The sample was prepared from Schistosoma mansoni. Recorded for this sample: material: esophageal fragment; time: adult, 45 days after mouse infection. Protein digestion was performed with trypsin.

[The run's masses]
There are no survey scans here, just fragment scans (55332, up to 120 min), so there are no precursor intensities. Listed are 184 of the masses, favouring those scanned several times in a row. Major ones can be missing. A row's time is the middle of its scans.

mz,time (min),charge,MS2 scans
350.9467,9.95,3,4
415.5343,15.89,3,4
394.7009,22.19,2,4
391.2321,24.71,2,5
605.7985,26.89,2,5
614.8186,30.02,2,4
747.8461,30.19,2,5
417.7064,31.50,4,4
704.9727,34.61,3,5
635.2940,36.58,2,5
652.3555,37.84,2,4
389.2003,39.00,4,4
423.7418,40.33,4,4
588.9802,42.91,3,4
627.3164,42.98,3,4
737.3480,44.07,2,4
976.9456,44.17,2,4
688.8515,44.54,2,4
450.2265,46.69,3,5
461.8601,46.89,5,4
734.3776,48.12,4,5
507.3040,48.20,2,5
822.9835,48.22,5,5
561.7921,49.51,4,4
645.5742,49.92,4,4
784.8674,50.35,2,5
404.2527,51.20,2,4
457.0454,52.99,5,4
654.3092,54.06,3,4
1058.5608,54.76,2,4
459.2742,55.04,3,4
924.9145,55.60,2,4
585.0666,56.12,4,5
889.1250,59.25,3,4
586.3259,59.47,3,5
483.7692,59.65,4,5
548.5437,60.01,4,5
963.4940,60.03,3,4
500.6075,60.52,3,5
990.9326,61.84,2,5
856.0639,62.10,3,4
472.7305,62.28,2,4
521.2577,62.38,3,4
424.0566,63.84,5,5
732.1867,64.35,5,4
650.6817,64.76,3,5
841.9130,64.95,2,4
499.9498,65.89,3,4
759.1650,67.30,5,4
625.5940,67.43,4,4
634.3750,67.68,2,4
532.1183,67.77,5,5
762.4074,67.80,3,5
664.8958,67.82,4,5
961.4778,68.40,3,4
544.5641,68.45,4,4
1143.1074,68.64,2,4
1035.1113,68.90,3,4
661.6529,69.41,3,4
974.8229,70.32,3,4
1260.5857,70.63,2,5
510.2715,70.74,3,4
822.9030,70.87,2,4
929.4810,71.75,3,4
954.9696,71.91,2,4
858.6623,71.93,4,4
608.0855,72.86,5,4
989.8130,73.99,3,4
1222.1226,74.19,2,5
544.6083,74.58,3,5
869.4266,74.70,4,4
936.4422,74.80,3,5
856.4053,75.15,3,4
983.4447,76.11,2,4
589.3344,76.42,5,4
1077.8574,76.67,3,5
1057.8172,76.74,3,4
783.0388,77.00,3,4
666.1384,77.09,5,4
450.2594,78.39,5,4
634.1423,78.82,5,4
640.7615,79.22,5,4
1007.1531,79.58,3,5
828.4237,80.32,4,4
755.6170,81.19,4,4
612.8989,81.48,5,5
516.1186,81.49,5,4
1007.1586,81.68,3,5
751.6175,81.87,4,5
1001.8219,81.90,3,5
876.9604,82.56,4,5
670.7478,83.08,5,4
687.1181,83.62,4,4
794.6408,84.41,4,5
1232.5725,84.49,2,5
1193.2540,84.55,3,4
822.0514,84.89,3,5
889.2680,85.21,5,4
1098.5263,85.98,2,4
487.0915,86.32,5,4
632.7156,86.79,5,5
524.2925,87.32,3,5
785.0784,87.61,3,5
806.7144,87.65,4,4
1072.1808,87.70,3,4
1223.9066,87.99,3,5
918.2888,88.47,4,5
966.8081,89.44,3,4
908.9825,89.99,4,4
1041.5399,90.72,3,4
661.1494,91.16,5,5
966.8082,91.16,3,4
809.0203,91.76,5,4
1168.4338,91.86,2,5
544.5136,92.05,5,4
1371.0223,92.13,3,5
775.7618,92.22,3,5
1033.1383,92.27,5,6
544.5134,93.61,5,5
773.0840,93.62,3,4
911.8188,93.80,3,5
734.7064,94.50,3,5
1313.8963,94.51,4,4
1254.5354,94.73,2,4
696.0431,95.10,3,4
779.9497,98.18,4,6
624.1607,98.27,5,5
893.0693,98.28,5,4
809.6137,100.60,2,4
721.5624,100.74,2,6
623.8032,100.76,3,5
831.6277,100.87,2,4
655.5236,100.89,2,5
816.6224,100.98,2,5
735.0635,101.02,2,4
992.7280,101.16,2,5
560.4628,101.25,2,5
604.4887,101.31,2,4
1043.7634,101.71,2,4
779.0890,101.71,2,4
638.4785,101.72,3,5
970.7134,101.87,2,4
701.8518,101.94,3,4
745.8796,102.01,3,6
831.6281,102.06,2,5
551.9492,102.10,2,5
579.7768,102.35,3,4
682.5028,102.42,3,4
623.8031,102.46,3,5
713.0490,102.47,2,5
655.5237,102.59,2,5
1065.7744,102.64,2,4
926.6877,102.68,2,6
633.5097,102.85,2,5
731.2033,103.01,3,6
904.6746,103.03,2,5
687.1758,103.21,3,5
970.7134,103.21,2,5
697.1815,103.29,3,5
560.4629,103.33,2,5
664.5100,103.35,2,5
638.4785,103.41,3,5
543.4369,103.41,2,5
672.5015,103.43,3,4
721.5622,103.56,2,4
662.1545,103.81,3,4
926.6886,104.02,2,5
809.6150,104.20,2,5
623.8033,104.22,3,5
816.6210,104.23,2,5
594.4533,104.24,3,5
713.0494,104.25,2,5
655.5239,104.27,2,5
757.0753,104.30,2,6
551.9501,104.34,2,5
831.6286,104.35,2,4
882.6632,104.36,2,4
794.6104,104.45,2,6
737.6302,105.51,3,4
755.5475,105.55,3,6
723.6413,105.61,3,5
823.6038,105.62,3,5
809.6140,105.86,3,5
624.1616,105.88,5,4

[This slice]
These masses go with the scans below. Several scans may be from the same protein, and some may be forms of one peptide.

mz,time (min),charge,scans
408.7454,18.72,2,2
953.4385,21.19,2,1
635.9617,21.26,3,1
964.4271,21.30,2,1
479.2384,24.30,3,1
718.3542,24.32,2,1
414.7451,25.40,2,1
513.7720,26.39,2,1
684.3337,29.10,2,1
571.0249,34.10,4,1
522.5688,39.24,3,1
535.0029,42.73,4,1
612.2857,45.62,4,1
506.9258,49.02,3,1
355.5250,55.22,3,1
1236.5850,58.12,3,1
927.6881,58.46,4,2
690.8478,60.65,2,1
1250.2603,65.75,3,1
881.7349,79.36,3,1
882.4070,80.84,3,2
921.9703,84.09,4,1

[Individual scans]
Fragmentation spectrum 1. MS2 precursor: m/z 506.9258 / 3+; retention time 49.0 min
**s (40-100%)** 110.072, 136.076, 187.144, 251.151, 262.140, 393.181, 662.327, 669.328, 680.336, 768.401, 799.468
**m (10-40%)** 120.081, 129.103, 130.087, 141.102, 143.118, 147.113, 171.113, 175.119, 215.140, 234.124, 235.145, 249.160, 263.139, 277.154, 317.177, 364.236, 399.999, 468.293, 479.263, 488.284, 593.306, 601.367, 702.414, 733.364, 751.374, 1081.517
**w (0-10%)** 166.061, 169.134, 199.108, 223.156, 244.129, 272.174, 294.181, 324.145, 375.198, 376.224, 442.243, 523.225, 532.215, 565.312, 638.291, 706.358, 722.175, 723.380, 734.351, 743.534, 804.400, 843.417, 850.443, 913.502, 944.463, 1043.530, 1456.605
Identified fragments:
mz,ion
110.072,Imm-H
129.103,y1-H2O
130.087,y1-NH3
136.076,Imm-Y
143.118,int(AV-CO)
147.113,y1
171.113,int(AV)
223.156,a2
235.145,int(VY-CO)
244.129,y2-H2O
249.160,int(YL-CO)
251.151,b2
262.140,y2
263.139,int(VY)
277.154,int(YL)
364.236,b3
376.224,int(VYL)
393.181,y3
479.263,b4
523.225,int(YLMD)
565.312,a5
593.306,b5
662.327,b6-H2O
669.328,y5
680.336,b6
723.380,a7
733.364,b7-H2O
734.351,b7-NH3
751.374,b7
768.401,y6
850.443,b8
Assignment: LHLDNSAVYLMDK 0.99
From: Ferritin (A0A3Q0KGW0)
Apparently also in the isolation window: TLPTLLAER [z=2] - y1 175.119, b2 215.140, y3 375.198, y4 488.284, y5 601.367, y6 702.414, y7 799.468

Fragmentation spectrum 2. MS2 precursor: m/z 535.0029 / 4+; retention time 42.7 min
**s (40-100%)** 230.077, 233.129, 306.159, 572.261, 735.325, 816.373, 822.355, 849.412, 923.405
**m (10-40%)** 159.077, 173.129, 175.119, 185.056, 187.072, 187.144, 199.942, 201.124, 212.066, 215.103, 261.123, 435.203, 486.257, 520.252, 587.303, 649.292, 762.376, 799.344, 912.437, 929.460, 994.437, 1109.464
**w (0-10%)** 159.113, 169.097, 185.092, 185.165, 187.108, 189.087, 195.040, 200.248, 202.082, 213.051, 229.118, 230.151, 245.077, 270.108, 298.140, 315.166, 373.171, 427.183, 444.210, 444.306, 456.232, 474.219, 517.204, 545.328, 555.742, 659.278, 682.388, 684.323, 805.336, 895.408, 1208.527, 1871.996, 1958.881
Identified fragments:
mz,ion
159.077,int(DA-CO)
175.119,y1
187.072,int(DA)
187.108,int(VD-CO)
189.087,int(TS)
201.124,int(DL-CO)
202.082,a2
212.066,b2-H2O
213.051,b2-NH3
215.103,int(VD)
229.118,int(DL)
230.077,b2
230.151,int(TK)
245.077,int(ED)
306.159,y2
315.166,a3
373.171,int(KED)
427.183,b4-NH3
435.203,y3
444.210,b4
456.232,b8-H2O++
474.219,int(TKED)
486.257,int(KEDL)
517.204,int(SYHE)
572.261,y4
684.323,b6-NH3
735.325,y5
799.344,b7-NH3
805.336,y6-NH3
816.373,b7
822.355,y6
912.437,b8-NH3
923.405,y7
929.460,b8
994.437,y8
1109.464,y9
1208.527,y10
Assignment: DNITKEDLVDATSYHEMR 0.99
From: Lysine--tRNA ligase (A0A3Q0KK01)

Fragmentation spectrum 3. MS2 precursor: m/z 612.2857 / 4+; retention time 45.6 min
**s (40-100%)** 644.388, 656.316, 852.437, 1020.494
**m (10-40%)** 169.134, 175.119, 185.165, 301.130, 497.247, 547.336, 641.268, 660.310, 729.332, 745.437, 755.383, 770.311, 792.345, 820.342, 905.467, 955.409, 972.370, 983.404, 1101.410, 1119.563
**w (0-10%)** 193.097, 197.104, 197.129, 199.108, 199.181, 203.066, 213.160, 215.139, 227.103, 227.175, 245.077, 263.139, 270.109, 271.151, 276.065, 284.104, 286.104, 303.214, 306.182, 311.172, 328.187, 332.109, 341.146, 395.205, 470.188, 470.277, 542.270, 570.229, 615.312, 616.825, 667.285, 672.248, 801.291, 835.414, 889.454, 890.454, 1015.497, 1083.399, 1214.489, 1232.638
Identified fragments:
mz,ion
175.119,y1
270.109,int(PDG)
301.130,b2
303.214,y2
328.187,int(IVD)
332.109,int(ESD)
341.146,int(PDGA)
470.188,int(PDGAE)
470.277,int(PPFK)
547.336,y4
570.229,b5
616.825,y10++
641.268,b6
644.388,y5
745.437,y6
770.311,b7
905.467,y7
972.370,b9
1020.494,y8
1083.399,b10-H2O
1101.410,b10
1119.563,y9
1214.489,b11
1232.638,y10
Assignment: YHPDGAESDEIIVDC(+57.02)TPPFKR 0.90
From: Lysine--tRNA ligase (A0A3Q0KK01)

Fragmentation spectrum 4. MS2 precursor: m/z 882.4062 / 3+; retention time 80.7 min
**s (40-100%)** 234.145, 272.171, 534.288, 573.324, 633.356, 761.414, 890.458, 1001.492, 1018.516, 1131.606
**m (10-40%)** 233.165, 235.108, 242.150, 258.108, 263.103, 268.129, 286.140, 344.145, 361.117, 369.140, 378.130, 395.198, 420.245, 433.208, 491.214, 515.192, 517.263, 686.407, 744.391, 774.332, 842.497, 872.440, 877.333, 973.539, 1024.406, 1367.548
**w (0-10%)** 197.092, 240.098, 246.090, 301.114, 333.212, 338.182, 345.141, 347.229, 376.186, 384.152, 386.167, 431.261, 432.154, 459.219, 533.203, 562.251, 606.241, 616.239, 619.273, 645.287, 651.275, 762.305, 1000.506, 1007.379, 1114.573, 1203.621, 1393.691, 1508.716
Identified fragments:
mz,ion
234.145,y2
235.108,int(DF-CO)
240.098,int(QE-H2O)
242.150,int(LQ)
246.090,b2
258.108,int(QE)
263.103,int(DF)
301.114,int(NDA)
333.212,y3
344.145,int(LDD)
345.141,int(TQD)
361.117,b3
376.186,int(DFL)
378.130,int(DDF)
386.167,int(QEQ)
420.245,y4
432.154,b4
491.214,int(DFLD)
515.192,b5-H2O
517.263,y5-NH3
533.203,b5
534.288,y5
616.239,b6-H2O
633.356,y6
744.391,y7-NH3
761.414,y7
762.305,b7
872.440,y8-H2O
877.333,b8
890.458,y8
1000.506,y9-H2O
1001.492,y9-NH3
1007.379,b9-NH3
1018.516,y9
1024.406,b9
1114.573,y10-NH3
1131.606,y10
1367.548,b12
1393.691,y12
1508.716,y13
Assignment: MNDATTQDFLDDFLQEQVNSVSK 0.99
From: Ferritin (A0A3Q0KGW0)

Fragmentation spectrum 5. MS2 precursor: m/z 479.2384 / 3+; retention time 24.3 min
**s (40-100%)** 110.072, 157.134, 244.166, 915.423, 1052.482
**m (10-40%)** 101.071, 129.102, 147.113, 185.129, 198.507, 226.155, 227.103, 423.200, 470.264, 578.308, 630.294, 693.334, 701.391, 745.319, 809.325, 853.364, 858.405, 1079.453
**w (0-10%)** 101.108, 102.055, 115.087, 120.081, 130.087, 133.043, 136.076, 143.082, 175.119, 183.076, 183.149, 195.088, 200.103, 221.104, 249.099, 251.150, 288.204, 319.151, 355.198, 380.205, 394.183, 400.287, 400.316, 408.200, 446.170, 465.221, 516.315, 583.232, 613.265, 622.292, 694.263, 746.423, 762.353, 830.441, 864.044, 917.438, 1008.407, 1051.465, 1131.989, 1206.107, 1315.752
Identified fragments:
mz,ion
101.071,Imm-Q
101.108,Imm-K
102.055,Imm-E
110.072,Imm-H
115.087,int(AA-CO)
129.102,y1-H2O
130.087,y1-NH3
133.043,Imm-C(cam)
143.082,int(AA)
147.113,y1
157.134,a2
185.129,b2
195.088,int(HG)
200.103,int(AQ)
226.155,y2-H2O
227.103,int(PE)
244.166,y2
355.198,y3-H2O
394.183,y10+++
408.200,int(AAQH)
423.200,int(HGID)
446.170,int(GIDC(+57.02))
470.264,y4
578.308,b6
613.265,y5-NH3
630.294,y5
745.319,y6
858.405,y7
915.423,y8
1052.482,y9
Assignment: IAAQHGIDC(+57.02)PEPK 0.99
From: Lysine--tRNA ligase (A0A3Q0KK01)

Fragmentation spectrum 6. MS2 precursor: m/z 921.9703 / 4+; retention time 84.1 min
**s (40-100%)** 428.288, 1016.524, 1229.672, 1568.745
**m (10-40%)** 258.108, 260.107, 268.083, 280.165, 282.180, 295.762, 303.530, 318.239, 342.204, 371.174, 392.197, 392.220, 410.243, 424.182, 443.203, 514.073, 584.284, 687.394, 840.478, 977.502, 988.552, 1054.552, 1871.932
Identified fragments:
mz,ion
258.108,int(AGE)
282.180,int(PLA)
342.204,b3
371.174,int(PLC(+57.02))
428.288,y4
584.284,int(PLC(+57.02)VN)
840.478,b8
1016.524,y9
1229.672,b11
Assignment: LLDKLAGEFLEPLC(+57.02)VNPTFLTC(+57.02)HPC(+57.02)IMSPLAK 0.60
From: Lysine--tRNA ligase (A0A3Q0KK01), if the peptide is right

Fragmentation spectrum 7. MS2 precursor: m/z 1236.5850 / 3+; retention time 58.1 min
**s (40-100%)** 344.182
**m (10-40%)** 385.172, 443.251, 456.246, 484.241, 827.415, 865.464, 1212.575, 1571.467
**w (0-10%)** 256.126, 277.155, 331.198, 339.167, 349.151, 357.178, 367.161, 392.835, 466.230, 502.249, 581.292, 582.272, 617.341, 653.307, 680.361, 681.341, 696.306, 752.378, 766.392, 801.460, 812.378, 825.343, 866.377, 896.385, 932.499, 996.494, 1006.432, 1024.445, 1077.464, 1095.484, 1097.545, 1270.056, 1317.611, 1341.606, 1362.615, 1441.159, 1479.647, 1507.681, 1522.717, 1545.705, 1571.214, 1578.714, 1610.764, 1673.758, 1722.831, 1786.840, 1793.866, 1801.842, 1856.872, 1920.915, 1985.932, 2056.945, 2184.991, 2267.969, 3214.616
Identified fragments:
mz,ion
256.126,int(APS)
344.182,y3
385.172,int(PGTE)
443.251,y4
484.241,int(PGTEV)
581.292,int(PGTEVP)
582.272,int(PSHM(+15.99)L)
653.307,b6
681.341,int(PSHM(+15.99)LV)
766.392,b7
801.460,b8-CH4SO
827.415,y8
865.464,b8
932.499,b9-CH4SO
996.494,b9
1097.545,b10
1212.575,b11
1317.611,b27-H2O++
1341.606,b12
1441.159,b30++
1522.717,y17
1545.705,b14
1673.758,b15
1786.840,b16
1793.866,y20
1985.932,b19
2056.945,b20
Assignment: IAPSHM(+15.99)LVMTDEGFQIAGAAEGGGHSAASAPGTEVPVE 0.90
From: Troponin t, invertebrate, putative (A0A5K4EZE2)

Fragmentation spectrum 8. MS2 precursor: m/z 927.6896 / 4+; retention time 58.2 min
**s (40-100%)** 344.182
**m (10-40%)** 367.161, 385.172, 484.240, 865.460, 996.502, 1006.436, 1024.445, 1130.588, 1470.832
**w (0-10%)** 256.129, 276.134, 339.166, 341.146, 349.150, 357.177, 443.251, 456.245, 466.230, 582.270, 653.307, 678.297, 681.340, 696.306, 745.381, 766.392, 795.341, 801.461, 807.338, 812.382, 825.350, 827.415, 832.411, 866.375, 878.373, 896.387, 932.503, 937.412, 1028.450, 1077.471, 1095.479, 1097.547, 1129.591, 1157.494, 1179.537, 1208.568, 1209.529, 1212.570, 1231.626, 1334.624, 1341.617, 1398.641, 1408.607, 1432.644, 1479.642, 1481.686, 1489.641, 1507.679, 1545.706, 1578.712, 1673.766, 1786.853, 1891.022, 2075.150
Same neutral mass as scan 7, in a different charge state and at about the same time. Shared peaks include scan 7's b11, b12, b14, b15, b16, y3, y4 and y8.
Identified fragments:
mz,ion
256.129,int(APS)
344.182,y3
385.172,int(PGTE)
443.251,y4
484.240,int(PGTEV)
582.270,int(PSHM(+15.99)L)
653.307,b6
681.340,int(PSHM(+15.99)LV)
766.392,b7
801.461,b8-CH4SO
827.415,y8
865.460,b8
932.503,b9-CH4SO
996.502,b9
1097.547,b10
1212.570,b11
1341.617,b12
1398.641,b13
1432.644,b30-NH3++
1545.706,b14
1673.766,b15
1786.853,b16
Assignment: IAPSHM(+15.99)LVMTDEGFQIAGAAEGGGHSAASAPGTEVPVE 0.90
From: Troponin t, invertebrate, putative (A0A5K4EZE2)

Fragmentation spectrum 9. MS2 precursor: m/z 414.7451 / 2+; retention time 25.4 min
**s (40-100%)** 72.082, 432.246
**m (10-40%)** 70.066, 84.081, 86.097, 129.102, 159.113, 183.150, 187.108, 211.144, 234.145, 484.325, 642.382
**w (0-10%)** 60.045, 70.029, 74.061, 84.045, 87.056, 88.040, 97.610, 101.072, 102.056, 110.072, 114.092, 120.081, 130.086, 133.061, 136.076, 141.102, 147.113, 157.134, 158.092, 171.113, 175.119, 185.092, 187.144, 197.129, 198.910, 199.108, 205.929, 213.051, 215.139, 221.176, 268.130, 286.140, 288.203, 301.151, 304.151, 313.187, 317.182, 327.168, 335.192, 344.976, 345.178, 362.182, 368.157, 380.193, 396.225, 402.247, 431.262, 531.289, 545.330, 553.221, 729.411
Identified fragments:
mz,ion
60.045,Imm-S
70.066,Imm-P
72.082,Imm-V
74.061,Imm-T
84.081,Imm-K-NH3
86.097,Imm-L/I
129.102,y1-H2O
130.086,y1-NH3
147.113,y1
159.113,a2
171.113,int(PT-CO)
183.150,int(PI-CO)
185.092,int(SP)
187.108,b2
199.108,int(PT)
211.144,int(PI)
234.145,y2
268.130,int(PTS-H2O)
286.140,int(PTS)
317.182,y3-H2O
335.192,y3
432.246,y4
545.330,y5
642.382,y6
729.411,y7
Assignment: VSPIPTSK 0.99
From: Lysine--tRNA ligase (A0A3Q0KK01)

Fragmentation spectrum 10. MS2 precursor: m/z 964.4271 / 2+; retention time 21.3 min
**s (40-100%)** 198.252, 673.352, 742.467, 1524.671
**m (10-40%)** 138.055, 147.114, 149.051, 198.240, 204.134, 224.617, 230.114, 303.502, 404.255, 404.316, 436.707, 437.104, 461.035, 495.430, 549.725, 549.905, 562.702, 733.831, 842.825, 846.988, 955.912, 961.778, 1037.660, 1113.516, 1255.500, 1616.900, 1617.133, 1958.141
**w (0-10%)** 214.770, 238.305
Identified fragments:
mz,ion
147.114,y1
204.134,y2
230.114,b2
673.352,y7
955.912,parent-NH3++
1113.516,y11
1255.500,b12
1524.671,y15
Assignment: TQSSPGQETSETPPSSTGK with a sodium ion in place of a proton (+21.982 Da); the site is not settled 0.40
From: Lysine--tRNA ligase (A0A3Q0KK01), if the peptide is right

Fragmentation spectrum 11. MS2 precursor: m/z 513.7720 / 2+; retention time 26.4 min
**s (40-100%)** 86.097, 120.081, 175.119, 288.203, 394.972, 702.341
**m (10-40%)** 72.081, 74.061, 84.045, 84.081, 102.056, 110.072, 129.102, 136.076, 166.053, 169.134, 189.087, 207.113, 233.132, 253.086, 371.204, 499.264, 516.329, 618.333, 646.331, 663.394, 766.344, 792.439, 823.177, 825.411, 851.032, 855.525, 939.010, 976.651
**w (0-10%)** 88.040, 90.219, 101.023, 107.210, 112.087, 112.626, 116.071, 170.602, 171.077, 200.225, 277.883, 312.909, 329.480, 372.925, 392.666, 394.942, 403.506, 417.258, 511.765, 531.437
Identified fragments:
mz,ion
72.081,Imm-V
84.045,Imm-E-H2O
84.081,Imm-K-NH3
102.056,Imm-E
112.087,Imm-R-NH3
120.081,Imm-F
175.119,y1
207.113,a2
417.258,y3
516.329,y4
663.394,y5
792.439,y6
Assignment: FSEFVNKR 0.90
From: Ferritin (A0A3Q0KGW0)

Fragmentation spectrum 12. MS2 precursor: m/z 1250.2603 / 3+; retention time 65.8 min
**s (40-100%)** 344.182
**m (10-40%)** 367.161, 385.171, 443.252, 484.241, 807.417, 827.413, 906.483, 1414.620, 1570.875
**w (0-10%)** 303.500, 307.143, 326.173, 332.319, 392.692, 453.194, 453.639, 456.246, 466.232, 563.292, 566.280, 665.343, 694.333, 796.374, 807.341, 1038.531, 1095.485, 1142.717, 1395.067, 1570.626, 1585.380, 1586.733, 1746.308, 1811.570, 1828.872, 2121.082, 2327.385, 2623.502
Identified fragments:
mz,ion
326.173,y3-H2O
344.182,y3
385.171,int(PGTE)
443.252,y4
453.194,int(PSHM)
484.241,int(PGTEV)
563.292,b5
665.343,int(PSHMLV)
694.333,b6
807.417,b7
827.413,y8
906.483,b8
1586.733,b14
Assignment: (+57.02)-IAPSHMLVMTDEGFQIAGAAEGGGHSAASAPGTEVPVE 0.25; alternatively IAPSH(+57.02)MLVMTDEGFQIAGAAEGGGHSAASAPGTEVPVE 0.10
These differ only in where the modification sits.
From: Troponin t, invertebrate, putative (A0A5K4EZE2), if the peptide is right

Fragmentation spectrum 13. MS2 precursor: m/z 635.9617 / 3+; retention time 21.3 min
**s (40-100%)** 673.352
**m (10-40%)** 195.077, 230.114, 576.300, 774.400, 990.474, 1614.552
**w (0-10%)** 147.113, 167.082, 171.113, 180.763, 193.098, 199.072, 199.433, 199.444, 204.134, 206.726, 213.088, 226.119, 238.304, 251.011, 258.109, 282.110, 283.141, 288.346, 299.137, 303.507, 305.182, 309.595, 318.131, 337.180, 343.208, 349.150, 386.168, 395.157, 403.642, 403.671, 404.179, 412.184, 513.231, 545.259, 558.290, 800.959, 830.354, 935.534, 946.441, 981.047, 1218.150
Identified fragments:
mz,ion
147.113,y1
204.134,y2
213.088,b2-NH3
230.114,b2
258.109,int(QE)
283.141,int(PGQ)
299.137,b3-H2O
305.182,y3
318.131,int(ETS)
337.180,y7++
386.168,b4-H2O
404.179,b4
412.184,int(PGQE)
513.231,int(PGQET)
558.290,y6-H2O
576.300,y6
673.352,y7
774.400,y8
990.474,y10
Assignment: TQSSPGQETSETPPSSTGK 0.99
From: Lysine--tRNA ligase (A0A3Q0KK01)

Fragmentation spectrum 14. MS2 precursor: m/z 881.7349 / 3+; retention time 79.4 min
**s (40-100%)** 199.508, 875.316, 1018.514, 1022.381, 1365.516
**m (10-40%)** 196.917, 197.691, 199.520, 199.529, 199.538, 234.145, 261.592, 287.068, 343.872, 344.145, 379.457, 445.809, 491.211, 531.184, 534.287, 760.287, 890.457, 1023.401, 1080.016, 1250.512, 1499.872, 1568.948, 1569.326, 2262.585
Identified fragments:
mz,ion
234.145,y2
344.145,int(LDD)
491.211,int(DFLD)
531.184,b5
534.287,y5
760.287,b7
875.316,b8
890.457,y8
1018.514,y9
1022.381,b9
1250.512,b11
1365.516,b12
Assignment: M(+15.99)ND(-18.01)ATTQDFLDDFLQEQVNSVSK 0.15; alternatively M(+15.99)NDAT(-18.01)TQDFLDDFLQEQVNSVSK 0.10; alternatively M(+15.99)NDATT(-18.01)QDFLDDFLQEQVNSVSK 0.05; alternatively M(+15.99)NDATTQD(-18.01)FLDDFLQEQVNSVSK 0.05
These differ only in where the modification sits.
From: Ferritin (A0A3Q0KGW0), if the peptide is right

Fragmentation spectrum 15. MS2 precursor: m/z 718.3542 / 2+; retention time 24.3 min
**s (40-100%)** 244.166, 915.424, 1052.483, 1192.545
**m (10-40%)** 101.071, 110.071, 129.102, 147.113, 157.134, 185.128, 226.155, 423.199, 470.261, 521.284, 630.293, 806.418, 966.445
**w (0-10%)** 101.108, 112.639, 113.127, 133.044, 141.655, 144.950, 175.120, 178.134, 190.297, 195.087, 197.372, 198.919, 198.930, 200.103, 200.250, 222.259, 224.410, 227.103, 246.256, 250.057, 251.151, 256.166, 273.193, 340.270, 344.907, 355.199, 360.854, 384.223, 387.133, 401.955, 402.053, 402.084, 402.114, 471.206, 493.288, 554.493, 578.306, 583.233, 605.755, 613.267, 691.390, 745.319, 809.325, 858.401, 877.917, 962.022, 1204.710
Same neutral mass as scan 5, in a different charge state and at about the same time. The peaks in common include that scan's y1, y2, y4, y5, y6, y7, y8 and y9.
Identified fragments:
mz,ion
101.071,Imm-Q
101.108,Imm-K
110.071,Imm-H
129.102,y1-H2O
133.044,Imm-C(cam)
147.113,y1
157.134,a2
185.128,b2
195.087,int(HG)
200.103,int(AQ)
226.155,y2-H2O
227.103,int(PE)
244.166,y2
256.166,b3
355.199,y3-H2O
384.223,b4
387.133,int(C(+57.02)PE)
423.199,int(HGID)
470.261,y4
493.288,a5
521.284,b5
578.306,b6
613.267,y5-NH3
630.293,y5
691.390,b7
745.319,y6
806.418,b8
858.401,y7
915.424,y8
966.445,b9
1052.483,y9
1192.545,b11
Assignment: IAAQHGIDC(+57.02)PEPK 0.99
From: Lysine--tRNA ligase (A0A3Q0KK01)

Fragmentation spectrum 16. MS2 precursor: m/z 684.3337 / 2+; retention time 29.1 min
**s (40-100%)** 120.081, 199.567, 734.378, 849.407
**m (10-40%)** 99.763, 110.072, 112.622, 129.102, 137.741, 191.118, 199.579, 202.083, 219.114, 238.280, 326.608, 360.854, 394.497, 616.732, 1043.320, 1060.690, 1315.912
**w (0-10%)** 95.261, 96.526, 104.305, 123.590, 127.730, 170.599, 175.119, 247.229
Identified fragments:
mz,ion
120.081,Imm-F
175.119,y1
191.118,a2
202.083,int(SN)
219.114,b2
734.378,y7
849.407,y8
Assignment: FASNVDTNTGVSR 0.90
From: CCR4-NOT transcription complex subunit 1 (A0A5K4F2V8)

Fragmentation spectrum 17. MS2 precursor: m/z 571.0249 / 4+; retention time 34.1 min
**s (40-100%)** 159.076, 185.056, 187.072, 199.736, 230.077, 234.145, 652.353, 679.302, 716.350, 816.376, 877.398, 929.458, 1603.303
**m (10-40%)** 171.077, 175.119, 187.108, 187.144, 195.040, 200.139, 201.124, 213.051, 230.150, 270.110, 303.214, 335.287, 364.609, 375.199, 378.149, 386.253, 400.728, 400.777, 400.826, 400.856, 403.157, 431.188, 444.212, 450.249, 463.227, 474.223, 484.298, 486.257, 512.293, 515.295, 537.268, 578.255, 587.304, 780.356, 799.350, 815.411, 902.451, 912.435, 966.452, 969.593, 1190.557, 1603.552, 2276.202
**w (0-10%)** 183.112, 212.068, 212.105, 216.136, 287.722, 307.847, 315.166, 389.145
Against scan 2, the neutral mass is about 144.09 Da heavier. The peaks in common include that scan's b2, b4, b7 and b8. Moved by the same mass: that scan's y2 to 450.249 (y3 here), y4 to 716.350 (y5 here), y6 to 966.452 (y7 here).
Identified fragments:
mz,ion
212.068,b2-H2O
213.051,b2-NH3
230.077,b2
303.214,y2
315.166,a3
386.253,y3-CH4SO
444.212,b4
450.249,y3
474.223,int(TKED)
486.257,int(KEDL)
515.295,y4-CH4SO
652.353,y5-CH4SO
716.350,y5
799.350,b7-NH3
815.411,y6-CH4SO
816.376,b7
902.451,y7-CH4SO
912.435,b8-NH3
929.458,b8
966.452,y7
Assignment: DNITKEDLVDATSYHEM(+15.99)RK 0.90
From: Lysine--tRNA ligase (A0A3Q0KK01)

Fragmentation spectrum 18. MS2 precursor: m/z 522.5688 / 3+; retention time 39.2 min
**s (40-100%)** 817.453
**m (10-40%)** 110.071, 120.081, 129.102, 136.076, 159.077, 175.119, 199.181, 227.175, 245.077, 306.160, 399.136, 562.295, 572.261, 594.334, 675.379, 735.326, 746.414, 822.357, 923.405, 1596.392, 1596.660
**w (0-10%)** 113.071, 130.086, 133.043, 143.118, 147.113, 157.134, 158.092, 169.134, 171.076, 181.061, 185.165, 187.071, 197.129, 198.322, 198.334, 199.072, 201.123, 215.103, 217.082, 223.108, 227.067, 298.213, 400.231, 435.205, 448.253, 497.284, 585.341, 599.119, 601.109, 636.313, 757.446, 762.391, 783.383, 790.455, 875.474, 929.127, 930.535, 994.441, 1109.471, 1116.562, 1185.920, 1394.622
Relative to scan 2, this peptide measures about 571.30 Da lighter. Shared peaks include that scan's y1, y2, y3, y5, y6, y7 and y9. Shifted by that mass: that scan's b7 to 245.077 (b2 here).
Identified fragments:
mz,ion
110.071,Imm-H
136.076,Imm-Y
158.092,y1-NH3
175.119,y1
217.082,a2
227.067,b2-H2O
245.077,b2
306.160,y2
435.205,y3
572.261,b5
735.326,y5
822.357,y6
923.405,y7
994.441,b9
1109.471,y9
Assignment: EDLVDATSYHEMR 0.99
From: Lysine--tRNA ligase (A0A3Q0KK01)

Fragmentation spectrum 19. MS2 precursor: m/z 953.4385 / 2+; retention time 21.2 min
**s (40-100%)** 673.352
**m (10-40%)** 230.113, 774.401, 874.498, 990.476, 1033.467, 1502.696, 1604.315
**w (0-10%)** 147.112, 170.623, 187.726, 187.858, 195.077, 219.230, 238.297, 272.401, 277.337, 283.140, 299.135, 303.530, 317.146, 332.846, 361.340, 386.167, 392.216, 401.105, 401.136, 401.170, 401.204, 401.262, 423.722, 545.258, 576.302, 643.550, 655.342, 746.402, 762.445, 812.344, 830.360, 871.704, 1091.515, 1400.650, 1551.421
Same neutral mass as scan 13, in a different charge state and at about the same time. The peaks in common include scan 13's b2, y1, y6, y7, y8 and y10.
Identified fragments:
mz,ion
147.112,y1
230.113,b2
283.140,int(PGQ)
299.135,b3-H2O
317.146,b3
386.167,b4-H2O
392.216,y4
576.302,y6
655.342,y7-H2O
673.352,y7
774.401,y8
830.360,y17-NH3++
990.476,y10
1091.515,y11
1502.696,y15
Assignment: TQSSPGQETSETPPSSTGK 0.99
From: Lysine--tRNA ligase (A0A3Q0KK01)

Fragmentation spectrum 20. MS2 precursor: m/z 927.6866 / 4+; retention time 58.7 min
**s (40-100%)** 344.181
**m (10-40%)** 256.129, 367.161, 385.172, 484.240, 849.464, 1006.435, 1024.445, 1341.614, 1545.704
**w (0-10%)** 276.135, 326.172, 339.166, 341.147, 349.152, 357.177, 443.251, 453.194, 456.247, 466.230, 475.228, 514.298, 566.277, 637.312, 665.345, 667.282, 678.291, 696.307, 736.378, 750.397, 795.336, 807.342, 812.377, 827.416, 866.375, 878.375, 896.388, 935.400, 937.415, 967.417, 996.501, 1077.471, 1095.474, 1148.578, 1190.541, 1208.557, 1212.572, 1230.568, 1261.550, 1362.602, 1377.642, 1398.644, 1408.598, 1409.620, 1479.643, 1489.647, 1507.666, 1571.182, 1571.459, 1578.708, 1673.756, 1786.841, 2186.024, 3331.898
Same precursor as scan 8 and at about the same time. A modification may sit on another residue here, which would move the fragments between the two sites. The peaks in common include scan 8's b12, b13, b14, b15, b16, y3, y4 and y8.
Identified fragments:
mz,ion
256.129,int(APS)
276.135,int(FQ)
326.172,y3-H2O
344.181,y3
385.172,int(PGTE)
443.251,y4
453.194,int(PSHM)
484.240,int(PGTEV)
566.277,int(PSHML)
637.312,b6
665.345,int(PSHMLV)
750.397,b7
827.416,y8
849.464,b8
996.501,b9
1148.578,b11-CH4SO
1212.572,b11
1341.614,b12
1398.644,b13
1545.704,b14
1673.756,b15
1786.841,b16
2186.024,b21
Assignment: IAPSHMLVM(+15.99)TDEGFQIAGAAEGGGHSAASAPGTEVPVE 0.90
From: Troponin t, invertebrate, putative (A0A5K4EZE2)

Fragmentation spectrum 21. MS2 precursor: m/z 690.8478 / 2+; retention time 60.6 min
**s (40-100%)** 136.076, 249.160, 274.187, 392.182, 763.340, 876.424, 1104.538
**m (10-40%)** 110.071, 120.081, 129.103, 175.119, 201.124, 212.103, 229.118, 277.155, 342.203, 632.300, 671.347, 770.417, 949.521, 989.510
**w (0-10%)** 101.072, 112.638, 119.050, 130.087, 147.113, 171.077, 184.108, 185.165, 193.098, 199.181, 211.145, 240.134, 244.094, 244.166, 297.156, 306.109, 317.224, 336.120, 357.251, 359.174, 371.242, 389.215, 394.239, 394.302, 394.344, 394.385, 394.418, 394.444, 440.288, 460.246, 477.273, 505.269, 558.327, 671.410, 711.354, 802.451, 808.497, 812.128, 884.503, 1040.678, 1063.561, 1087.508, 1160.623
Identified fragments:
mz,ion
136.076,Imm-Y
175.119,y1
201.124,int(LD-CO)
229.118,int(LD)
244.094,int(NE)
249.160,a2
274.187,y2
277.155,b2
342.203,int(LDL)
359.174,int(LMN)
389.215,y3
392.182,b3
477.273,a4
505.269,b4
632.300,y5
763.340,y6
876.424,y7
989.510,y8
1087.508,y9-NH3
1104.538,y9
Assignment: YLDLLMNEDVR 0.99
From: Lysine--tRNA ligase (A0A3Q0KK01)

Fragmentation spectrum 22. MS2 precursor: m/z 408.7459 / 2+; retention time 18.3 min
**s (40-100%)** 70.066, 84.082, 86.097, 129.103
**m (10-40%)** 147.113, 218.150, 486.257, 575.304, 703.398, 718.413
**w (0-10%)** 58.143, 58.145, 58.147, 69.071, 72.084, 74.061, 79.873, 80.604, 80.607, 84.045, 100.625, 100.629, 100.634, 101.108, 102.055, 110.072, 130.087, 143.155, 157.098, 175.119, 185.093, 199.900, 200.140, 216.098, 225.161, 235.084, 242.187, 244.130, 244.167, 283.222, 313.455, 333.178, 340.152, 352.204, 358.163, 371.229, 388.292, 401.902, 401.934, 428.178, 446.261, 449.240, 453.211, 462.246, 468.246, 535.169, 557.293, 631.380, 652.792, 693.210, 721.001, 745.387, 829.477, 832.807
Identified fragments:
mz,ion
84.045,Imm-E-H2O
84.082,Imm-K-NH3
86.097,Imm-L/I
101.108,Imm-K
102.055,Imm-E
129.103,y1-H2O
130.087,y1-NH3
147.113,y1
200.140,y2-H2O
218.150,y2
225.161,b2-NH3
242.187,b2
333.178,y3
340.152,int(ELD-H2O)
352.204,y6++
358.163,int(ELD)
371.229,b3
446.261,y4
486.257,int(KELD)
557.293,y5-H2O
575.304,y5
703.398,y6
Assignment: IKELDAK 0.90

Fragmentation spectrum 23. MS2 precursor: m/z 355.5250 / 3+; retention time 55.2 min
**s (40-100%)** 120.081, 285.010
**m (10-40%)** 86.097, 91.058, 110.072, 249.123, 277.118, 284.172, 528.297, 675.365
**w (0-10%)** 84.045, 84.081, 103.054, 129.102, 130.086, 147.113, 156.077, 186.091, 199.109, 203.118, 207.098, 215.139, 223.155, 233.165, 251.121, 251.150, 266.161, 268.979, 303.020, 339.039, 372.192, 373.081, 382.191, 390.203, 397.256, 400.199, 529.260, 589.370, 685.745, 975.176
Identified fragments:
mz,ion
84.045,Imm-E-H2O
84.081,Imm-K-NH3
86.097,Imm-L/I
110.072,Imm-H
120.081,Imm-F
129.102,y1-H2O
130.086,y1-NH3
147.113,y1
223.155,int(LH-CO)
249.123,a2
251.150,int(LH)
266.161,y2-H2O
277.118,b2
284.172,y2
372.192,b3-H2O
382.191,int(MLH)
390.203,b3
397.256,y3
528.297,y4
529.260,int(FMLH)
675.365,y5
Assignment: FELFMLHK 0.99
From: Lysine--tRNA ligase (A0A3Q0KK01)

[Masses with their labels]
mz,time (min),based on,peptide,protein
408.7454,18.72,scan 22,IKELDAK,-
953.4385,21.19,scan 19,TQSSPGQETSETPPSSTGK,Lysine--tRNA ligase (A0A3Q0KK01)
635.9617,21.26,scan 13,TQSSPGQETSETPPSSTGK,Lysine--tRNA ligase (A0A3Q0KK01)
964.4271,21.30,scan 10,"TQSSPGQETSETPPSSTGK, carrying a sodium ion in place of a proton (+21.982 Da) at an undetermined site (only a guess)","Lysine--tRNA ligase (A0A3Q0KK01), if the peptide is right"
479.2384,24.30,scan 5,IAAQHGIDC(+57.02)PEPK,Lysine--tRNA ligase (A0A3Q0KK01)
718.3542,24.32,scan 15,IAAQHGIDC(+57.02)PEPK,Lysine--tRNA ligase (A0A3Q0KK01)
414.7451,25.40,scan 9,VSPIPTSK,Lysine--tRNA ligase (A0A3Q0KK01)
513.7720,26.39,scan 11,FSEFVNKR,Ferritin (A0A3Q0KGW0)
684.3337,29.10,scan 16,FASNVDTNTGVSR,CCR4-NOT transcription complex subunit 1 (A0A5K4F2V8)
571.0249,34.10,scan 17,DNITKEDLVDATSYHEM(+15.99)RK,Lysine--tRNA ligase (A0A3Q0KK01)
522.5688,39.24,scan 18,EDLVDATSYHEMR,Lysine--tRNA ligase (A0A3Q0KK01)
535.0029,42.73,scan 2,DNITKEDLVDATSYHEMR,Lysine--tRNA ligase (A0A3Q0KK01)
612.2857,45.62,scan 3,YHPDGAESDEIIVDC(+57.02)TPPFKR,Lysine--tRNA ligase (A0A3Q0KK01)
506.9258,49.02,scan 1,LHLDNSAVYLMDK,Ferritin (A0A3Q0KGW0)
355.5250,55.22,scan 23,FELFMLHK,Lysine--tRNA ligase (A0A3Q0KK01)
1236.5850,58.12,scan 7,IAPSHM(+15.99)LVMTDEGFQIAGAAEGGGHSAASAPGTEVPVE,"Troponin t, invertebrate, putative (A0A5K4EZE2)"
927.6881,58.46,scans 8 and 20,IAPSHMLVM(+15.99)TDEGFQIAGAAEGGGHSAASAPGTEVPVE,"Troponin t, invertebrate, putative (A0A5K4EZE2)"
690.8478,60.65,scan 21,YLDLLMNEDVR,Lysine--tRNA ligase (A0A3Q0KK01)
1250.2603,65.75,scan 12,(+57.02)-IAPSHMLVMTDEGFQIAGAAEGGGHSAASAPGTEVPVE (only a guess),"Troponin t, invertebrate, putative (A0A5K4EZE2), if the peptide is right"
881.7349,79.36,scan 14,M(+15.99)ND(-18.01)ATTQDFLDDFLQEQVNSVSK (only a guess),"Ferritin (A0A3Q0KGW0), if the peptide is right"
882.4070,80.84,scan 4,MNDATTQDFLDDFLQEQVNSVSK,Ferritin (A0A3Q0KGW0)
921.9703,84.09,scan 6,LLDKLAGEFLEPLC(+57.02)VNPTFLTC(+57.02)HPC(+57.02)IMSPLAK (uncertain),"Lysine--tRNA ligase (A0A3Q0KK01), if the peptide is right"

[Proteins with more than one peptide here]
- Scans 1, 4 and 11: 3 peptides of Ferritin (A0A3Q0KGW0). These scans cover residues 87-94, 145-167 and 175-187 of its 190 residues. Scan 14 may belong here too.
- Scans 2, 3, 5, 9, 13, 15, 17, 18, 19, 21 and 23: 9 peptides of Lysine--tRNA ligase (A0A3Q0KK01). These scans cover residues 23-41, 191-201, 333-353, 386-398, 446-453 and 598-624 of its 634 residues. Scans 6 and 10 may belong here too.